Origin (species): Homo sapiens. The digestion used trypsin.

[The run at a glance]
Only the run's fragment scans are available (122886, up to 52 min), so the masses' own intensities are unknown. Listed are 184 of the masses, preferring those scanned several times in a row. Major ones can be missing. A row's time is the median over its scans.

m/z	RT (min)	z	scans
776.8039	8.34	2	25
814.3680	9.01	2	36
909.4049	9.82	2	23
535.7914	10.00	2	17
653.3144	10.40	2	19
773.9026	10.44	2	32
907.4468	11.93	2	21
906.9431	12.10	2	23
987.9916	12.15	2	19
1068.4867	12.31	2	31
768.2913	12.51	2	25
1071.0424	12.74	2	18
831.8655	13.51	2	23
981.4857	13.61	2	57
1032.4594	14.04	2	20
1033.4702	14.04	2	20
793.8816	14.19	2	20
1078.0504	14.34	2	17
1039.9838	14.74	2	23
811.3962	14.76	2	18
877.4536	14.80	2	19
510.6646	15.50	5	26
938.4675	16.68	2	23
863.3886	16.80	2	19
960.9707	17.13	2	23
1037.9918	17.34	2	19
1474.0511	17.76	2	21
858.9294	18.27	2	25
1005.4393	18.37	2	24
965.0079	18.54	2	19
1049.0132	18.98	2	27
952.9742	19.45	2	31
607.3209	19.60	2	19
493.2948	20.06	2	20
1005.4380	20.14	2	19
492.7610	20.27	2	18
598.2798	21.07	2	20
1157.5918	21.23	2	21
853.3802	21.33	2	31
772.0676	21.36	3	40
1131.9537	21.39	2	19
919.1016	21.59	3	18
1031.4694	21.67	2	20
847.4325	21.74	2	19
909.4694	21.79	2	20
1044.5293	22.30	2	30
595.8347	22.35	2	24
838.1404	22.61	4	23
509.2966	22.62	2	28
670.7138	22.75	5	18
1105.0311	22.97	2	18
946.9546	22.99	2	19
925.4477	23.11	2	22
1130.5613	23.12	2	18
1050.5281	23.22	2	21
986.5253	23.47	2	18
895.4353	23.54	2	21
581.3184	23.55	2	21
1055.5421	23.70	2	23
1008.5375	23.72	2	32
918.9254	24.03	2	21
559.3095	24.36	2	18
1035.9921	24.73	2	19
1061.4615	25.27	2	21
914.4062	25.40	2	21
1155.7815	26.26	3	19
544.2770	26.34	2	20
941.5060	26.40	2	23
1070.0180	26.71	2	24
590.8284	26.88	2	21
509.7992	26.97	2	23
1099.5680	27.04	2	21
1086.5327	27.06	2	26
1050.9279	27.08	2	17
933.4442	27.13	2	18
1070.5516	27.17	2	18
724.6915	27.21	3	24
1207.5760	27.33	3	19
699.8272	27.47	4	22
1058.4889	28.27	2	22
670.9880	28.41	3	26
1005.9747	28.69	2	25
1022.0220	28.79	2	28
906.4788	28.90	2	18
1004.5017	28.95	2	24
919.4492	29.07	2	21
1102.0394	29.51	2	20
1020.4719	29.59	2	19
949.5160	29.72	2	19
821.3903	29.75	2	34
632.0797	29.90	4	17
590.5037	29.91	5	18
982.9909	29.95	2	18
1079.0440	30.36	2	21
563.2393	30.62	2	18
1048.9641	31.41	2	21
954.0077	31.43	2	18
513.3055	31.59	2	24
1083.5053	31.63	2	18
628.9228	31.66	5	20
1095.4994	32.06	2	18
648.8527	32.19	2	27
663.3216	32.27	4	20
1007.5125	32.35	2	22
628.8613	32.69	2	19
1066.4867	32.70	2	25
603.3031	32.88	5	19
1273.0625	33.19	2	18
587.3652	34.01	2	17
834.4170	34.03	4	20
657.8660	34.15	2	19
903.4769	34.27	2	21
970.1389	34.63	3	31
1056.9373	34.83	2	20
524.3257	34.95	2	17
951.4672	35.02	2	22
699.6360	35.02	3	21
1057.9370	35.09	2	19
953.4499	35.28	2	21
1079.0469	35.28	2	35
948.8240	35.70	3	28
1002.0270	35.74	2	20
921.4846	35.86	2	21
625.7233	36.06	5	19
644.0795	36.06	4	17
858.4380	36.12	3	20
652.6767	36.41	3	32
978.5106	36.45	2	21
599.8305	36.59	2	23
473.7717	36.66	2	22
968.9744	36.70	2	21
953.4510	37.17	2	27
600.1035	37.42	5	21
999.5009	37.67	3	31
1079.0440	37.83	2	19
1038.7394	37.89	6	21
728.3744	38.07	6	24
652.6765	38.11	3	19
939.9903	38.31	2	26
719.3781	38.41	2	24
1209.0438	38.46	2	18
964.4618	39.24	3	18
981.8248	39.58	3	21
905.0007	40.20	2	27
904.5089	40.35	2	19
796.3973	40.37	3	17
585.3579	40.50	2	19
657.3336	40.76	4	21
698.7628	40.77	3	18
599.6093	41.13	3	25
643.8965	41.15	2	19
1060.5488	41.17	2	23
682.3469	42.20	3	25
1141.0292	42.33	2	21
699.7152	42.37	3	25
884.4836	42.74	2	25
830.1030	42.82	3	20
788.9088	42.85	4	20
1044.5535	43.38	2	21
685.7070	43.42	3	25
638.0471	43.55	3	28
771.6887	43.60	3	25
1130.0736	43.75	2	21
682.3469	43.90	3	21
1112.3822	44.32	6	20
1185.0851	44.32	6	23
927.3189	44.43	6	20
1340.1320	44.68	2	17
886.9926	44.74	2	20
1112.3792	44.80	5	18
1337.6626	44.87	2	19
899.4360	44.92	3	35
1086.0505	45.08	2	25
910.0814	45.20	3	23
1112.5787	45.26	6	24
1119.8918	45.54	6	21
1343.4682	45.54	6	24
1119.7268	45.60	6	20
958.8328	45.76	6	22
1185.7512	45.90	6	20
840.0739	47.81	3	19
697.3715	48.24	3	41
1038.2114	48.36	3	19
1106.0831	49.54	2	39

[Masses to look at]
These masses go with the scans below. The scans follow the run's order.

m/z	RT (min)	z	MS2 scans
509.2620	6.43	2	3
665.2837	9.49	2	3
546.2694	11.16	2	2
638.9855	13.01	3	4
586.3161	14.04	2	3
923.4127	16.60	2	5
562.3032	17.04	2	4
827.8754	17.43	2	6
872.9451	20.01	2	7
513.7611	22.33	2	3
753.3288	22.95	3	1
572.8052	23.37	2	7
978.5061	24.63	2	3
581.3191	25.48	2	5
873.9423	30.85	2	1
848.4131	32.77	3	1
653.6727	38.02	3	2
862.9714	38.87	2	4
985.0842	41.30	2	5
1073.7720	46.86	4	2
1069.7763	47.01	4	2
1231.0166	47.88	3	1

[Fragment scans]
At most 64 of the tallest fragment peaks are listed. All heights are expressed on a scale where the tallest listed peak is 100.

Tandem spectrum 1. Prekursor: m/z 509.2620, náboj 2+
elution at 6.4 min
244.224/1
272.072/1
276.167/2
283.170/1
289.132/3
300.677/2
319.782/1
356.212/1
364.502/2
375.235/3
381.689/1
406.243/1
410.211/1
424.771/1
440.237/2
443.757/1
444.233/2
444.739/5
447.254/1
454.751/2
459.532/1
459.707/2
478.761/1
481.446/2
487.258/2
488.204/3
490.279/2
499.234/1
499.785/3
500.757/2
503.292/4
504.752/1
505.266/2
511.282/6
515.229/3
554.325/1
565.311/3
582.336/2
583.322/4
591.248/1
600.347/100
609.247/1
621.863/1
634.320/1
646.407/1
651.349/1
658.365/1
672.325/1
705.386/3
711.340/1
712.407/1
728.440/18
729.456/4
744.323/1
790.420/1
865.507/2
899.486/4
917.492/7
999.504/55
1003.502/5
Peak labels: 276.17: y2 +TR, 375.24: y3 +V, 503.29: y4 +Q, 600.35: y5 +P, 300.68: y5^2, 728.44: y6 +K, 444.74: y7^2 +C[Carbamidomethyl], 515.23: b4, 582.34: y5-H2O, 583.32: y5-NH3, 356.21: y6-NH3^2, 272.07: b2-H2O, 289.13: int(C[Carbamidomethyl]K)
Leading candidate: EC[Carbamidomethyl]KPQVTR
Posterior probability: 99%

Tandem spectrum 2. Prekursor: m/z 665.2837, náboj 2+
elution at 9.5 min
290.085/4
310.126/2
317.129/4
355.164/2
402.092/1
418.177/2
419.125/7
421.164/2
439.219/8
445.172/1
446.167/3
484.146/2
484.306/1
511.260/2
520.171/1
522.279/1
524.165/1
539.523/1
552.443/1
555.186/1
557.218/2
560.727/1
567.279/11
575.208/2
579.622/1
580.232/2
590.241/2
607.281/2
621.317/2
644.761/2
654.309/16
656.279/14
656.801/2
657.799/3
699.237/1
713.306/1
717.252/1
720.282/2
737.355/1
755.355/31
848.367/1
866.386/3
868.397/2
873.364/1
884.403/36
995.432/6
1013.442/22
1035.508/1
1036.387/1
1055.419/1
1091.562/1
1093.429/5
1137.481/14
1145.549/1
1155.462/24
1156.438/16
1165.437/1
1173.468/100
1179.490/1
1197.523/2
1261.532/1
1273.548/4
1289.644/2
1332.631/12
Peak labels: 439.22: y3 +YEK, 567.28: y5 +GA, 654.31: y6 +S, 755.36: y7 +T, 884.40: y8 +E, 1013.44: y9 +E, 1173.47: y10 +C[Carbamidomethyl], 317.13: b3 +GVC[Carbamidomethyl], 446.17: b4 +E, 575.21: b5 +E, 737.36: y7-H2O, 866.39: y8-H2O, 995.43: y9-H2O, 1155.46: y10-H2O, 1156.44: y10-NH3, 1036.39: b10-H2O, 1165.44: b11-H2O, 418.18: a4, 656.28: precursor-H2O^2, 419.13: int(C[Carbamidomethyl]EE), 520.17: int(C[Carbamidomethyl]EET)
Leading candidate: GVC[Carbamidomethyl]EETSGAYEK
Posterior probability: 99%

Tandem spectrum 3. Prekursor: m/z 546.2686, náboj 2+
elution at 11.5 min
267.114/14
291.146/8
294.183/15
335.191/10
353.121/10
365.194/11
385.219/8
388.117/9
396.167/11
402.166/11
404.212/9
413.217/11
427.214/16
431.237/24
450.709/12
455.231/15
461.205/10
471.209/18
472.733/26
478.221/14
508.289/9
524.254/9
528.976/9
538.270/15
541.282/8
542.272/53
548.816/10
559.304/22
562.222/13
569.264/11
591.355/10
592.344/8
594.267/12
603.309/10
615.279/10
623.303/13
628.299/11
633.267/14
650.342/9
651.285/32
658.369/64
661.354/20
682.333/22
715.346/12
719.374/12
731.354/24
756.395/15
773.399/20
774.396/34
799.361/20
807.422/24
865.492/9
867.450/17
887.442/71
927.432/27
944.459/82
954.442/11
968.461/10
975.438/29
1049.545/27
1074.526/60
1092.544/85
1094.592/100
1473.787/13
Peak labels: 294.18: y2 +FK, 431.24: y3 +H, 559.30: y4 +Q, 658.37: y5 +V, 773.40: y6 +D, 887.44: y7 +N, 944.46: y8 +G, 472.73: y8^2, 542.27: y4-NH3, 927.43: y8-NH3, 291.15: a3, 365.19: int(VQH)
Leading candidate: FGNDVQHFK
Posterior probability: 99%

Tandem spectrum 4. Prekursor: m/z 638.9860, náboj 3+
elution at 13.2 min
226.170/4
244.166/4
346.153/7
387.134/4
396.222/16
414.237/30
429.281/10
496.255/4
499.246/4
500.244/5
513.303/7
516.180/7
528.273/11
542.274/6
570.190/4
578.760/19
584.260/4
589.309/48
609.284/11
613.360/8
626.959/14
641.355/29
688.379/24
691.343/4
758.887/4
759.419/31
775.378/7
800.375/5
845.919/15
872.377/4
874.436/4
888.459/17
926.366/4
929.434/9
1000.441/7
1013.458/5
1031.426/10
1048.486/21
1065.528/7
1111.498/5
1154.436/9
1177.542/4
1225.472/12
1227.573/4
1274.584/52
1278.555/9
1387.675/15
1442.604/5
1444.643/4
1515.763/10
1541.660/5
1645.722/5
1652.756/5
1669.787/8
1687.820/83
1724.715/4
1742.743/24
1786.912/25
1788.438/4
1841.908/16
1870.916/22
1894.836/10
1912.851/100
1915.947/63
Peak labels: 244.17: y2 +PK, 429.28: y4 +GK, 589.31: y5 +C[Carbamidomethyl], 688.38: y6 +V, 759.42: y7 +A, 888.46: y8 +E, 1048.49: y9 +C[Carbamidomethyl], 1177.54: y10 +E, 1274.58: y11 +P, 1387.68: y12 +L, 1515.76: y13 +K, 1687.82: y15 +GD, 1786.91: y16 +V, 528.27: b5, 641.36: b6 +L, 578.76: b10^2, 1227.57: b11 +A, 1669.79: y15-H2O, 346.15: int(C[Carbamidomethyl]GK), 387.13: int(PEC[Carbamidomethyl]), 414.24: int(GDKL)
Leading candidate: [Carbamidomethyl]-AVGDKLPEC[Carbamidomethyl]EAVC[Carbamidomethyl]GKPK
Posterior probability: 75%
Other possibilities: AVGD[Carbamidomethyl]KLPEC[Carbamidomethyl]EAVC[Carbamidomethyl]GKPK 5%; AVGDK[Carbamidomethyl]LPEC[Carbamidomethyl]EAVC[Carbamidomethyl]GKPK 5%; something unlisted 15%
The peaks do not settle the modification site.

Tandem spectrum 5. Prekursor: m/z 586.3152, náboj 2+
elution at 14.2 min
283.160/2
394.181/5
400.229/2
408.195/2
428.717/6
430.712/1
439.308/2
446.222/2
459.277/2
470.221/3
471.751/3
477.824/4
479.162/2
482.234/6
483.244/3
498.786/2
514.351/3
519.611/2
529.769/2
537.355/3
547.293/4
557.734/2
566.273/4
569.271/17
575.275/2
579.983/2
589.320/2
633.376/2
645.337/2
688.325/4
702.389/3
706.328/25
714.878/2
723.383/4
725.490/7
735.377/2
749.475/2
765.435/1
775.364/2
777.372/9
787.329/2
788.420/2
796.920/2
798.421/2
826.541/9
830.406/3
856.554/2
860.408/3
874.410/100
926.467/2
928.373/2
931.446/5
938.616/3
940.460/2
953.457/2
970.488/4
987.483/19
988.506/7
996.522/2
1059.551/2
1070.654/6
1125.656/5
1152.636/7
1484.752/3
Peak labels: 482.23: y4, 569.27: y5 +S, 706.33: y6 +H, 777.37: y7 +A, 874.41: y8 +P, 987.48: y9 +L, 529.77: y10^2 +A, 688.33: y6-H2O, 970.49: y9-NH3
Leading candidate: LALPAHSYSGR
Posterior probability: 99%

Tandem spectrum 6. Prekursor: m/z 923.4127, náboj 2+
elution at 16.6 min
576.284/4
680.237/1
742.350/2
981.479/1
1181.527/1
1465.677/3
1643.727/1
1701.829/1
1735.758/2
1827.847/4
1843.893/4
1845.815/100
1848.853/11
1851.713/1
Peak labels: 576.28: y5, 981.48: y8 +LEY, 742.35: y12^2, 1643.73: y13 +C[Carbamidomethyl], 680.24: b5, 1465.68: y12-H2O, 1845.82: precursor
Leading candidate: TTC[Carbamidomethyl]W[Oxidation]DGKLEYPTC[Carbamidomethyl]AK
Posterior probability: 40%
Other possibilities: something unlisted 60%

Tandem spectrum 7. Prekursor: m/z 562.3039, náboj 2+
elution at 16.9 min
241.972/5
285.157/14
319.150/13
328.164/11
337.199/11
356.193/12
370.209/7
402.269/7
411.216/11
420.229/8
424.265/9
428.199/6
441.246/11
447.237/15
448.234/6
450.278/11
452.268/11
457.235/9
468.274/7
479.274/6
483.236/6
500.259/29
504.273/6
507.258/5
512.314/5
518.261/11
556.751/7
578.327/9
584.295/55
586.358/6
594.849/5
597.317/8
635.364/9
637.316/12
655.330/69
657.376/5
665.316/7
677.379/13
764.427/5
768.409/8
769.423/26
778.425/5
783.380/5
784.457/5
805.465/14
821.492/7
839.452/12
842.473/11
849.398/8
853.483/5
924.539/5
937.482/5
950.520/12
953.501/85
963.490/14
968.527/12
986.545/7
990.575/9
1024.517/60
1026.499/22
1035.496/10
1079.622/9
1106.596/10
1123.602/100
Peak labels: 447.24: y3 +KYH, 584.30: y4 +H, 655.33: y5 +A, 328.16: y5^2, 768.41: y6 +L, 839.45: y7 +A, 420.23: y7^2, 953.50: y8 +N, 1024.52: y9 +A, 285.16: b3 +VAN, 356.19: b4 +A, 677.38: b7 +LAH, 805.47: b8 +K, 968.53: b9 +Y, 950.52: b9-H2O, 1123.60: precursor, 337.20: int(AHK), 370.21: int(ANAL), 500.26: int(AHKY)
Leading candidate: VANALAHKYH
Posterior probability: 99%

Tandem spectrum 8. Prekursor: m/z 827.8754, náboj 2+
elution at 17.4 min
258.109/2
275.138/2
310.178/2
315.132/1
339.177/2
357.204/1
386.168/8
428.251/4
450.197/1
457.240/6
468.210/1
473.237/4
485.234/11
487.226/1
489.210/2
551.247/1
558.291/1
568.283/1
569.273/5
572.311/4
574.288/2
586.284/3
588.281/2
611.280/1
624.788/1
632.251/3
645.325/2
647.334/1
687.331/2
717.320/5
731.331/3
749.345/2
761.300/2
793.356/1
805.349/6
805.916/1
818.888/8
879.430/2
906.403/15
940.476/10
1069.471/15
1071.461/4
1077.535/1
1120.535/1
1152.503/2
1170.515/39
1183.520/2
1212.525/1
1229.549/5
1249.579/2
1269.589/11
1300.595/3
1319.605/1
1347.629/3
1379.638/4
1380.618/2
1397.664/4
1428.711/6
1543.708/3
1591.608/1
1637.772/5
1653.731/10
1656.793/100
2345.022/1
Peak labels: 310.18: y2 +YK, 473.24: y3 +Y, 574.29: y4 +T, 645.33: y5 +A, 805.35: y6 +C[Carbamidomethyl], 906.40: y7 +T, 1069.47: y8 +Y, 1170.52: y9 +T, 1269.59: y10 +V, 1397.66: y11 +Q, 258.11: b3 +AGE, 386.17: b4 +Q, 485.23: b5 +V, 586.28: b6 +T, 749.35: b7 +Y, 1152.50: y9-H2O, 1379.64: y11-H2O, 1380.62: y11-NH3, 468.21: b5-NH3, 568.28: b6-H2O, 731.33: b7-H2O, 457.24: a5, 558.29: a6, 315.13: int(GEQ)
Leading candidate: AGEQVTYTC[Carbamidomethyl]ATYYK
Posterior probability: 99%

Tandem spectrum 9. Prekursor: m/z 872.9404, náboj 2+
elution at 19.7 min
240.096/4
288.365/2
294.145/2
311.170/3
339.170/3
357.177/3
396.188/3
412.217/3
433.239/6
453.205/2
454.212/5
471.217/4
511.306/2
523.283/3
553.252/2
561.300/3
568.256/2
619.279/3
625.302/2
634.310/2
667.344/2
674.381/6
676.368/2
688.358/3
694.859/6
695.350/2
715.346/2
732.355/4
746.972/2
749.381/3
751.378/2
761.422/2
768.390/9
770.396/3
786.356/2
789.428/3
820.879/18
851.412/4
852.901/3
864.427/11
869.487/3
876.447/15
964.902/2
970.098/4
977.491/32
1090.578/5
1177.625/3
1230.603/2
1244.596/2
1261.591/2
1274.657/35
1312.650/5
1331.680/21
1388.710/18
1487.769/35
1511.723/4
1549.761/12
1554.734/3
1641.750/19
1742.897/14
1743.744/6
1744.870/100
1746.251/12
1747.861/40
Peak labels: 433.24: y4, 561.30: y5 +Q, 674.38: y6 +L, 876.45: y8 +SD, 977.49: y9 +T, 1090.58: y10 +L, 1177.63: y11 +S, 1274.66: y12 +P, 1331.68: y13 +G, 1388.71: y14 +G, 694.86: y14^2, 1487.77: y15 +V, 357.18: b3 +EQV, 471.22: b5 +GG, 768.39: b8 +PSL, 1312.65: b13, 1511.72: b15 +AQ, 240.10: b2-H2O, 339.17: b3-H2O, 396.19: b4-H2O, 453.21: b5-H2O, 851.41: b9-H2O, 864.43: precursor-NH3^2, 1744.87: precursor, 311.17: int(VGGP)
Leading candidate: EQVGGPSLTSDLQAQSK
Posterior probability: 99%

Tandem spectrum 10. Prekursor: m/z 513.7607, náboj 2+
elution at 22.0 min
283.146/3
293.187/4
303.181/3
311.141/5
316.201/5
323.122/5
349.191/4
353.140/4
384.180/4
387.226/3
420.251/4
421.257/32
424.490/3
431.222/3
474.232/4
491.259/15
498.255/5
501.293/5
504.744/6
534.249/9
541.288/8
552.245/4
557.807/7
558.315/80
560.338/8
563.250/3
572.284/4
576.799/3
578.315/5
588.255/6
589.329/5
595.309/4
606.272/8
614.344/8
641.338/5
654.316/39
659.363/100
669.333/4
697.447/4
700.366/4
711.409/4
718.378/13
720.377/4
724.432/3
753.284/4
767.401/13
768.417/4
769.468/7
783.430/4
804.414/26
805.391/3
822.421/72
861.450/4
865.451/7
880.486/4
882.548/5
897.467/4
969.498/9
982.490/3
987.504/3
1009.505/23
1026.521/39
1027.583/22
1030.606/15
Peak labels: 421.26: y3 +VFR, 558.32: y4 +H, 659.36: y5 +T, 822.42: y6 +Y, 969.50: y7 +F, 606.27: b5, 541.29: y4-NH3, 804.41: y6-H2O, 805.39: y6-NH3, 588.26: b5-H2O, 1026.52: precursor, 283.15: int(FY-CO), 311.14: int(FY)
Leading candidate: GFYTHVFR
Posterior probability: 99%

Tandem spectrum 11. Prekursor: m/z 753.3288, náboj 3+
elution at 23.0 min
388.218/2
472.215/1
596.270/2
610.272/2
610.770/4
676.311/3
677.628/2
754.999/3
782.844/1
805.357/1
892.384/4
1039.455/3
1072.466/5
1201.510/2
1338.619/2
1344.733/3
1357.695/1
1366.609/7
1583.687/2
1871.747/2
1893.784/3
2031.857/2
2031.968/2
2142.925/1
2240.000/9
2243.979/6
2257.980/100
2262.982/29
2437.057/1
Peak labels: 388.22: y4, 676.31: y7 +GC[Carbamidomethyl]A, 805.36: y8 +E, 892.38: y9 +S, 1039.46: y10 +F, 1893.78: y16, 677.63: y17^3 +H, 472.22: b7^2, 1072.47: b8 +E, 610.27: b9^2 +F, 1366.61: b10 +F, 782.84: b12-H2O^2, 2257.98: precursor, 610.77: b9^2 M+1
Leading candidate: INHC[Carbamidomethyl]RFDEFFSEGC[Carbamidomethyl]APGSK
Posterior probability: 90%

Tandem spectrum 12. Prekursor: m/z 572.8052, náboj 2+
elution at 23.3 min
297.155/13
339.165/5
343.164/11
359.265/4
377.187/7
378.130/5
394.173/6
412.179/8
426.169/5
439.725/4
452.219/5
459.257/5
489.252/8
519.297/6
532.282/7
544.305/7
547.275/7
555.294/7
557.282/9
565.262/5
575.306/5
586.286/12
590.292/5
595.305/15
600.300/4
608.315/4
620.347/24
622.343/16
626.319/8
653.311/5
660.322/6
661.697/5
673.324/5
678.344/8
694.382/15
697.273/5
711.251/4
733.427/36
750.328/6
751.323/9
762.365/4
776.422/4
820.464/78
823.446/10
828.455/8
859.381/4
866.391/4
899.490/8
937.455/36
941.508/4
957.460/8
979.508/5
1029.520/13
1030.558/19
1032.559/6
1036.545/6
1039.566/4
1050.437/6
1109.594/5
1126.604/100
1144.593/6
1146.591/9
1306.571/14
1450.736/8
Peak labels: 359.27: y3 +LVK, 519.30: y4 +C[Carbamidomethyl], 620.35: y5 +T, 733.43: y6 +L, 820.46: y7 +S, 412.18: b4, 626.32: b6 +LT, 1030.56: y9-NH3, 394.17: b4-H2O, 608.32: b6-H2O, 297.16: a3
Leading candidate: N[Ammonia-loss]QVSLTC[Carbamidomethyl]LVK
Posterior probability: 60%
Other possibilities: NQ[Ammonia-loss]VSLTC[Carbamidomethyl]LVK 15%; something unlisted 25%
The peaks do not settle the modification site.

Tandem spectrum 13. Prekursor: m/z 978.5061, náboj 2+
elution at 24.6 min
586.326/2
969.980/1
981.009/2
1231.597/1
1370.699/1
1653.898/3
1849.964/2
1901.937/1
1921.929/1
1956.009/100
Peak labels: 586.33: y5, 1231.60: y11, 1653.90: y15, 1370.70: b13, 969.98: precursor-NH3^2, 1956.01: precursor
Leading candidate: SNTPILVDGKDVMPEVNK
Posterior probability: 60%
Other possibilities: something unlisted 40%

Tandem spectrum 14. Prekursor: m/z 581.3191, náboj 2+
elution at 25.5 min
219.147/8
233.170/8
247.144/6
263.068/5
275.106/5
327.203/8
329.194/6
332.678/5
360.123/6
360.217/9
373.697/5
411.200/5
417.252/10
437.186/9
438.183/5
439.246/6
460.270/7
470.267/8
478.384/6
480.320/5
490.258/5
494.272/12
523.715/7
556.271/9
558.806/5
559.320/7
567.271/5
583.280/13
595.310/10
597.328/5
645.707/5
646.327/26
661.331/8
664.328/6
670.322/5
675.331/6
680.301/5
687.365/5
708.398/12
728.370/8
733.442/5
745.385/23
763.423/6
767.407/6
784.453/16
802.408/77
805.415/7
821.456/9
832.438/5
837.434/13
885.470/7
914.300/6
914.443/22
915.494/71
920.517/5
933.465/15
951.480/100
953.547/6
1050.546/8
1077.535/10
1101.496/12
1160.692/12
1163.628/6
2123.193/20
Peak labels: 646.33: y5, 802.41: y7 +GV, 915.49: y8 +I, 247.14: b2 +VF, 417.25: b4 +IG, 745.39: b7 +VND, 728.37: b7-NH3, 219.15: a2
Leading candidate: VFIGVNDLER
Posterior probability: 99%

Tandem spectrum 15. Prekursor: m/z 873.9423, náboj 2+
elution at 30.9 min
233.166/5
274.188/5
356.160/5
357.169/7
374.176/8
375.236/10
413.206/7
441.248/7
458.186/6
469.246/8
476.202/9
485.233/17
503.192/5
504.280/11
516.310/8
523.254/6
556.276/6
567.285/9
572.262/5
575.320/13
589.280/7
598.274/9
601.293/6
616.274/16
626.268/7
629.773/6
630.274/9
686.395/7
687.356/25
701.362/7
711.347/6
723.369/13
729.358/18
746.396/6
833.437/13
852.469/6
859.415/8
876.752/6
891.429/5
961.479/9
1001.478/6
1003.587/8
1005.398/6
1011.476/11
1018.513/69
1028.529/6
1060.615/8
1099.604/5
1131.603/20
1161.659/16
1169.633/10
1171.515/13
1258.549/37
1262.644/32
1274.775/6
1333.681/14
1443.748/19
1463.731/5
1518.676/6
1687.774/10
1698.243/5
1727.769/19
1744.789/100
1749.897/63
Peak labels: 274.19: y2 +RV, 516.31: y4 +EL, 746.40: y6 +TE, 833.44: y7 +S, 961.48: y8 +Q, 1018.51: y9 +G, 1131.60: y10 +L, 1262.64: y11 +M, 1333.68: y12 +A, 485.23: b5, 616.27: b6 +M, 729.36: b7 +L, 1001.48: b10 +GQS, 1443.75: y13-H2O, 598.27: b6-H2O, 711.35: b7-H2O, 701.36: a7
Leading candidate: GEVQAMLGQSTEELRV
Posterior probability: 99%

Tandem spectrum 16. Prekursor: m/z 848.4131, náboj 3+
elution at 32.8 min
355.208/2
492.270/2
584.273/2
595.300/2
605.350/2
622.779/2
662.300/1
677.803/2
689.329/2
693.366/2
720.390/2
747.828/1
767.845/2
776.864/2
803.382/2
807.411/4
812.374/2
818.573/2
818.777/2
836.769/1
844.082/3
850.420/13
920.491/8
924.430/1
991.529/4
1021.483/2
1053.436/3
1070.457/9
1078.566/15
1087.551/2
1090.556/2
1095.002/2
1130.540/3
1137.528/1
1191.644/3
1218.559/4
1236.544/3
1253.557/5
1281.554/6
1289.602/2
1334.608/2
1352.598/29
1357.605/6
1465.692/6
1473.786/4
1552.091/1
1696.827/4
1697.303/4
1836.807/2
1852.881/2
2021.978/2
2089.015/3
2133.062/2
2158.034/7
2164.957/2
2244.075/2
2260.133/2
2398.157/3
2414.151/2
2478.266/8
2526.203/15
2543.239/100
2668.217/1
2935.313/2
Peak labels: 355.21: y3 +AHK, 492.27: y4 +H, 605.35: y5 +L, 720.39: y6 +D, 807.41: y7 +S, 920.49: y8 +L, 991.53: y9 +A, 1078.57: y10 +S, 1191.64: y11 +L, 1473.79: y14 +PNA, 2158.03: y20, 693.37: b7, 1070.46: b10 +DDM[Oxidation], 1281.55: b12 +PN, 1352.60: b13 +A, 1465.69: b14 +L, 776.86: b15^2 +S, 812.37: b16^2 +A, 1095.00: b21^2, 1130.54: b22^2 +A, 1053.44: b10-NH3, 767.85: b15-H2O^2, 803.38: b16-H2O^2, 1253.56: a12, 2543.24: precursor
Leading candidate: TNAVAHVDDM[Oxidation]PNALSALSDLHAHK
Posterior probability: 98%

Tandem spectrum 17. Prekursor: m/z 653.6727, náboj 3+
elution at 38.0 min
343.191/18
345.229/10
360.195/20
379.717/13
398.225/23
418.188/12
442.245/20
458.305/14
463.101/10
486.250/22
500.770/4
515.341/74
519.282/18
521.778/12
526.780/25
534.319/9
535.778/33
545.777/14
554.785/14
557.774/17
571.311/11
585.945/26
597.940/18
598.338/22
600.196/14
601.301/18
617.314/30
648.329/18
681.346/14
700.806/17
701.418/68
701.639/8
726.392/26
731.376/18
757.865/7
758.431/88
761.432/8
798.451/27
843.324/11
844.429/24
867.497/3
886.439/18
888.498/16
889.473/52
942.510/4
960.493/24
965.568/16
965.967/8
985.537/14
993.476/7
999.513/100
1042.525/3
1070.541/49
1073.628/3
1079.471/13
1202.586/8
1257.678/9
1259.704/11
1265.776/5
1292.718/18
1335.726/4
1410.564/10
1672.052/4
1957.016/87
Peak labels: 345.23: y3 +LGR, 458.31: y4 +L, 701.42: y6 +WG, 758.43: y7 +G, 379.72: y7^2, 889.47: y8 +M, 960.49: y9 +A, 617.31: y11^2 +C[Carbamidomethyl]L, 681.35: y12^2 +Q, 442.25: b4, 598.34: b6 +GV, 726.39: b7 +Q, 999.51: b9 +C[Carbamidomethyl]L, 1070.54: b10 +A, 535.78: b10^2, 601.30: b11^2 +M
Leading candidate: RLGN[Deamidated]GVQC[Carbamidomethyl]LAMGWGLLGR
Posterior probability: 95%

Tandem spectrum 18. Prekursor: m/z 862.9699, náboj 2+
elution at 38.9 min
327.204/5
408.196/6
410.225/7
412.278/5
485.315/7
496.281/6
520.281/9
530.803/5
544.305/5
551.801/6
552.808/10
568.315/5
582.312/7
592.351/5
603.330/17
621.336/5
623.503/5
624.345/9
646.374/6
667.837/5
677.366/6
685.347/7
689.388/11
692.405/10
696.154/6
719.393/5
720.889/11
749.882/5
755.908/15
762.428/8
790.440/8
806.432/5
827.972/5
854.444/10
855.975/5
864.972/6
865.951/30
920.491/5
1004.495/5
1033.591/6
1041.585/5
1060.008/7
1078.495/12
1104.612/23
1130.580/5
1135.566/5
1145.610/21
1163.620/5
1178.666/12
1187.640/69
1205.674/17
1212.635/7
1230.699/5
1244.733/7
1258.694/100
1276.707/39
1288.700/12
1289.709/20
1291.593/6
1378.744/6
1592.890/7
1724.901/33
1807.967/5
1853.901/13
Peak labels: no ion series assigned
Leading candidate: no peptide assigned

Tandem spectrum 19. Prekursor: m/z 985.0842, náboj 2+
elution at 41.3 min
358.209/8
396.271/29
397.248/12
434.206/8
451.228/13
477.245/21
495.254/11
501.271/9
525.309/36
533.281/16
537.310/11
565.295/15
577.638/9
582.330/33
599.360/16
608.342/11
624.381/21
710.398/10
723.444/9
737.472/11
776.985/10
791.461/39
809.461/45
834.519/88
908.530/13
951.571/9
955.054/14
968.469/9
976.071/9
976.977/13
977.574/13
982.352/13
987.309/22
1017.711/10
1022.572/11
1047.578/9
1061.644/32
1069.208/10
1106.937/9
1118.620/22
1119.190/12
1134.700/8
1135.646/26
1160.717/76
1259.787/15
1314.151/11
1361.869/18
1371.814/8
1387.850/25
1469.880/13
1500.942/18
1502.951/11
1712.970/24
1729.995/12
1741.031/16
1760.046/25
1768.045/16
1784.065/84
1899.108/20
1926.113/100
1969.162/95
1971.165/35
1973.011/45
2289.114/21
Peak labels: 1061.64: y9, 1160.72: y10 +V, 1387.85: y12 +NI, 1500.94: y13 +I, 582.33: b5, 809.46: b7 +NI, 908.53: b8 +V, 451.23: b4-H2O, 791.46: b7-H2O, 976.07: precursor-H2O^2, 1969.16: precursor
Leading candidate: EKNPINIVLTIVLYPSR
Posterior probability: 90%

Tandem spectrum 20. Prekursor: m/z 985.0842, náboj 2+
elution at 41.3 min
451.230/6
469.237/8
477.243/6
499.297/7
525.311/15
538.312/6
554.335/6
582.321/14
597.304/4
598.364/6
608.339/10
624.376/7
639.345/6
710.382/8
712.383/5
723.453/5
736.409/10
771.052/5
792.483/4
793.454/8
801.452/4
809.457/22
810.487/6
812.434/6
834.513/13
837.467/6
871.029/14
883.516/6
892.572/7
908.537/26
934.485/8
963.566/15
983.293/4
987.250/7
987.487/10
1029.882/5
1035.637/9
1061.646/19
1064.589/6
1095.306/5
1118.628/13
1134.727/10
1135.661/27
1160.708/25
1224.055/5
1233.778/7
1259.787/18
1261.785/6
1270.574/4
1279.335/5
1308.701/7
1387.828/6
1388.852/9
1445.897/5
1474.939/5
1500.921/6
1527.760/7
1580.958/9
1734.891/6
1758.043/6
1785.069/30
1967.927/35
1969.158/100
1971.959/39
Same precursor as scan 19 and at about the same time. Shared peaks include scan 19's b5, b7, b8, y9, y10, y12 and y13.
Peak labels: 1061.65: y9, 1160.71: y10 +V, 1387.83: y12 +NI, 1500.92: y13 +I, 469.24: b4, 582.32: b5 +I, 809.46: b7 +NI, 908.54: b8 +V, 1580.96: y14-NH3, 451.23: b4-H2O, 554.34: a5, 1969.16: precursor
Leading candidate: EKNPINIVLTIVLYPSR
Posterior probability: 90%

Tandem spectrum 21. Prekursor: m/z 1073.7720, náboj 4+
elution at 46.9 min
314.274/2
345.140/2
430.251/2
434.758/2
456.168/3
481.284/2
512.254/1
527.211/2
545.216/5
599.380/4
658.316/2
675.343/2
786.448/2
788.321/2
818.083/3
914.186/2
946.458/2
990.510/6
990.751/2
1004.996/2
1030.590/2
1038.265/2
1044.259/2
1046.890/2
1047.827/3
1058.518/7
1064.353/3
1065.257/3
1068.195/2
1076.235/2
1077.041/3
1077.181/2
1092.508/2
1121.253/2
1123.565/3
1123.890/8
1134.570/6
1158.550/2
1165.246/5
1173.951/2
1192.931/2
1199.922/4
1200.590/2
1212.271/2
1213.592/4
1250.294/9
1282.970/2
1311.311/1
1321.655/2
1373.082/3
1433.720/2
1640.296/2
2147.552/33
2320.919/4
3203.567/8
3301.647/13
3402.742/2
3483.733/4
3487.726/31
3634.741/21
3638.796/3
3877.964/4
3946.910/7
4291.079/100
Peak labels: 599.38: y5, 1068.20: y26^3, 3301.65: y27 +V, 3487.73: y29 +SV, 3634.74: y30 +M[Oxidation], 1212.27: y30^3, 345.14: b4, 545.22: b6 +AE, 658.32: b7 +L, 1433.72: b14, 527.21: b6-H2O, 1123.57: b12-CH4SO
Leading candidate: GSAEAELM[Oxidation]SVVPVFYVFHYLETGNHWNIFHSDPLIEK
Posterior probability: 60%
Other possibilities: something unlisted 40%

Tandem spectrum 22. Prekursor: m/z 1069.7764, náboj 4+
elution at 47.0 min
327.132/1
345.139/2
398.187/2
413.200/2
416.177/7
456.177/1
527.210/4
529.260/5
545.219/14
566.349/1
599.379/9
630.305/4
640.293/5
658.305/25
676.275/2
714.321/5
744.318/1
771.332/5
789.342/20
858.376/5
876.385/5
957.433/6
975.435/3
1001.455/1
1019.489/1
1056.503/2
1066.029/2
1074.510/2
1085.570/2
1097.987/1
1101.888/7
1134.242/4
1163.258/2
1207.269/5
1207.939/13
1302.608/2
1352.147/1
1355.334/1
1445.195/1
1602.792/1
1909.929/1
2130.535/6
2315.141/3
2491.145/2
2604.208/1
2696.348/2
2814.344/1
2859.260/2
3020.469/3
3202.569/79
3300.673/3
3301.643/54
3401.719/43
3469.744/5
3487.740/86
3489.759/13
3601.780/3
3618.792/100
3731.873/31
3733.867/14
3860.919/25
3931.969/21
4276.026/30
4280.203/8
Peak labels: 599.38: y5, 1085.57: y9, 2696.35: y22, 3202.57: y26, 3301.64: y27 +V, 1134.24: y28^3 +V, 3487.74: y29 +S, 1163.26: y29^3, 3618.79: y30 +M, 3731.87: y31 +L, 3860.92: y32 +E, 3931.97: y33 +A, 345.14: b4, 416.18: b5 +A, 545.22: b6 +E, 658.31: b7 +L, 789.34: b8 +M, 876.39: b9 +S, 975.44: b10 +V, 1074.51: b11 +V, 3469.74: y29-H2O, 3601.78: y30-NH3, 327.13: b4-H2O, 527.21: b6-H2O, 640.29: b7-H2O, 771.33: b8-H2O, 858.38: b9-H2O, 957.43: b10-H2O, 1056.50: b11-H2O, 630.31: a7, 413.20: int(SDPL)
Leading candidate: GSAEAELMSVVPVFYVFHYLETGNHWNIFHSDPLIEK
Posterior probability: 90%

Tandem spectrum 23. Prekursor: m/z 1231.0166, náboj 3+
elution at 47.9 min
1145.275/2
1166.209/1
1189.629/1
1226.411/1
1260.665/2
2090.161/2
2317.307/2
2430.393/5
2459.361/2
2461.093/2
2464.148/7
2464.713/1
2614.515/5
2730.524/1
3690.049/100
Peak labels: 1189.63: y11, 1260.67: y12 +A, 2317.31: b21, 2430.39: b22 +I, 2614.52: b24 +AI, 3690.05: precursor
Leading candidate: RAPSTWLTAYVVKVFSLAVNLIAIDSQVLC[Carbamidomethyl]GAVK picked at isotope +1
Posterior probability: 50%
Other possibilities: RAPSTWLTAYVVKVFSLAVN[Deamidated]LIAIDSQVLC[Carbamidomethyl]GAVK 5%; something unlisted 45%
A deamidated peptide is hard to tell from a heavier isotope of the unmodified one.

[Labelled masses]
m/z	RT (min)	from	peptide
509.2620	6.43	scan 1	EC[Carbamidomethyl]KPQVTR
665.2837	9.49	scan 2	GVC[Carbamidomethyl]EETSGAYEK
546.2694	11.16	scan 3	FGNDVQHFK
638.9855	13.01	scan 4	[Carbamidomethyl]-AVGDKLPEC[Carbamidomethyl]EAVC[Carbamidomethyl]GKPK (site uncertain)
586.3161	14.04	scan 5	LALPAHSYSGR
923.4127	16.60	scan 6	TTC[Carbamidomethyl]W[Oxidation]DGKLEYPTC[Carbamidomethyl]AK (only a guess)
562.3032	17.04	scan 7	VANALAHKYH
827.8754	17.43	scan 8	AGEQVTYTC[Carbamidomethyl]ATYYK
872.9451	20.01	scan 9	EQVGGPSLTSDLQAQSK
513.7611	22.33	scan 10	GFYTHVFR
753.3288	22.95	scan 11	INHC[Carbamidomethyl]RFDEFFSEGC[Carbamidomethyl]APGSK
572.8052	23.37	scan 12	N[Ammonia-loss]QVSLTC[Carbamidomethyl]LVK (uncertain)
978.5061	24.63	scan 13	SNTPILVDGKDVMPEVNK (uncertain)
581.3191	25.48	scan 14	VFIGVNDLER
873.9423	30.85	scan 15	GEVQAMLGQSTEELRV
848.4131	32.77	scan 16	TNAVAHVDDM[Oxidation]PNALSALSDLHAHK
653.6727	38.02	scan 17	RLGN[Deamidated]GVQC[Carbamidomethyl]LAMGWGLLGR
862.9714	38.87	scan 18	unassigned
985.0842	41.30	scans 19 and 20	EKNPINIVLTIVLYPSR
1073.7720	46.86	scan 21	GSAEAELM[Oxidation]SVVPVFYVFHYLETGNHWNIFHSDPLIEK (uncertain)
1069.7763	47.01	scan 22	GSAEAELMSVVPVFYVFHYLETGNHWNIFHSDPLIEK
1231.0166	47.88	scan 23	RAPSTWLTAYVVKVFSLAVNLIAIDSQVLC[Carbamidomethyl]GAVK picked at isotope +1 (uncertain)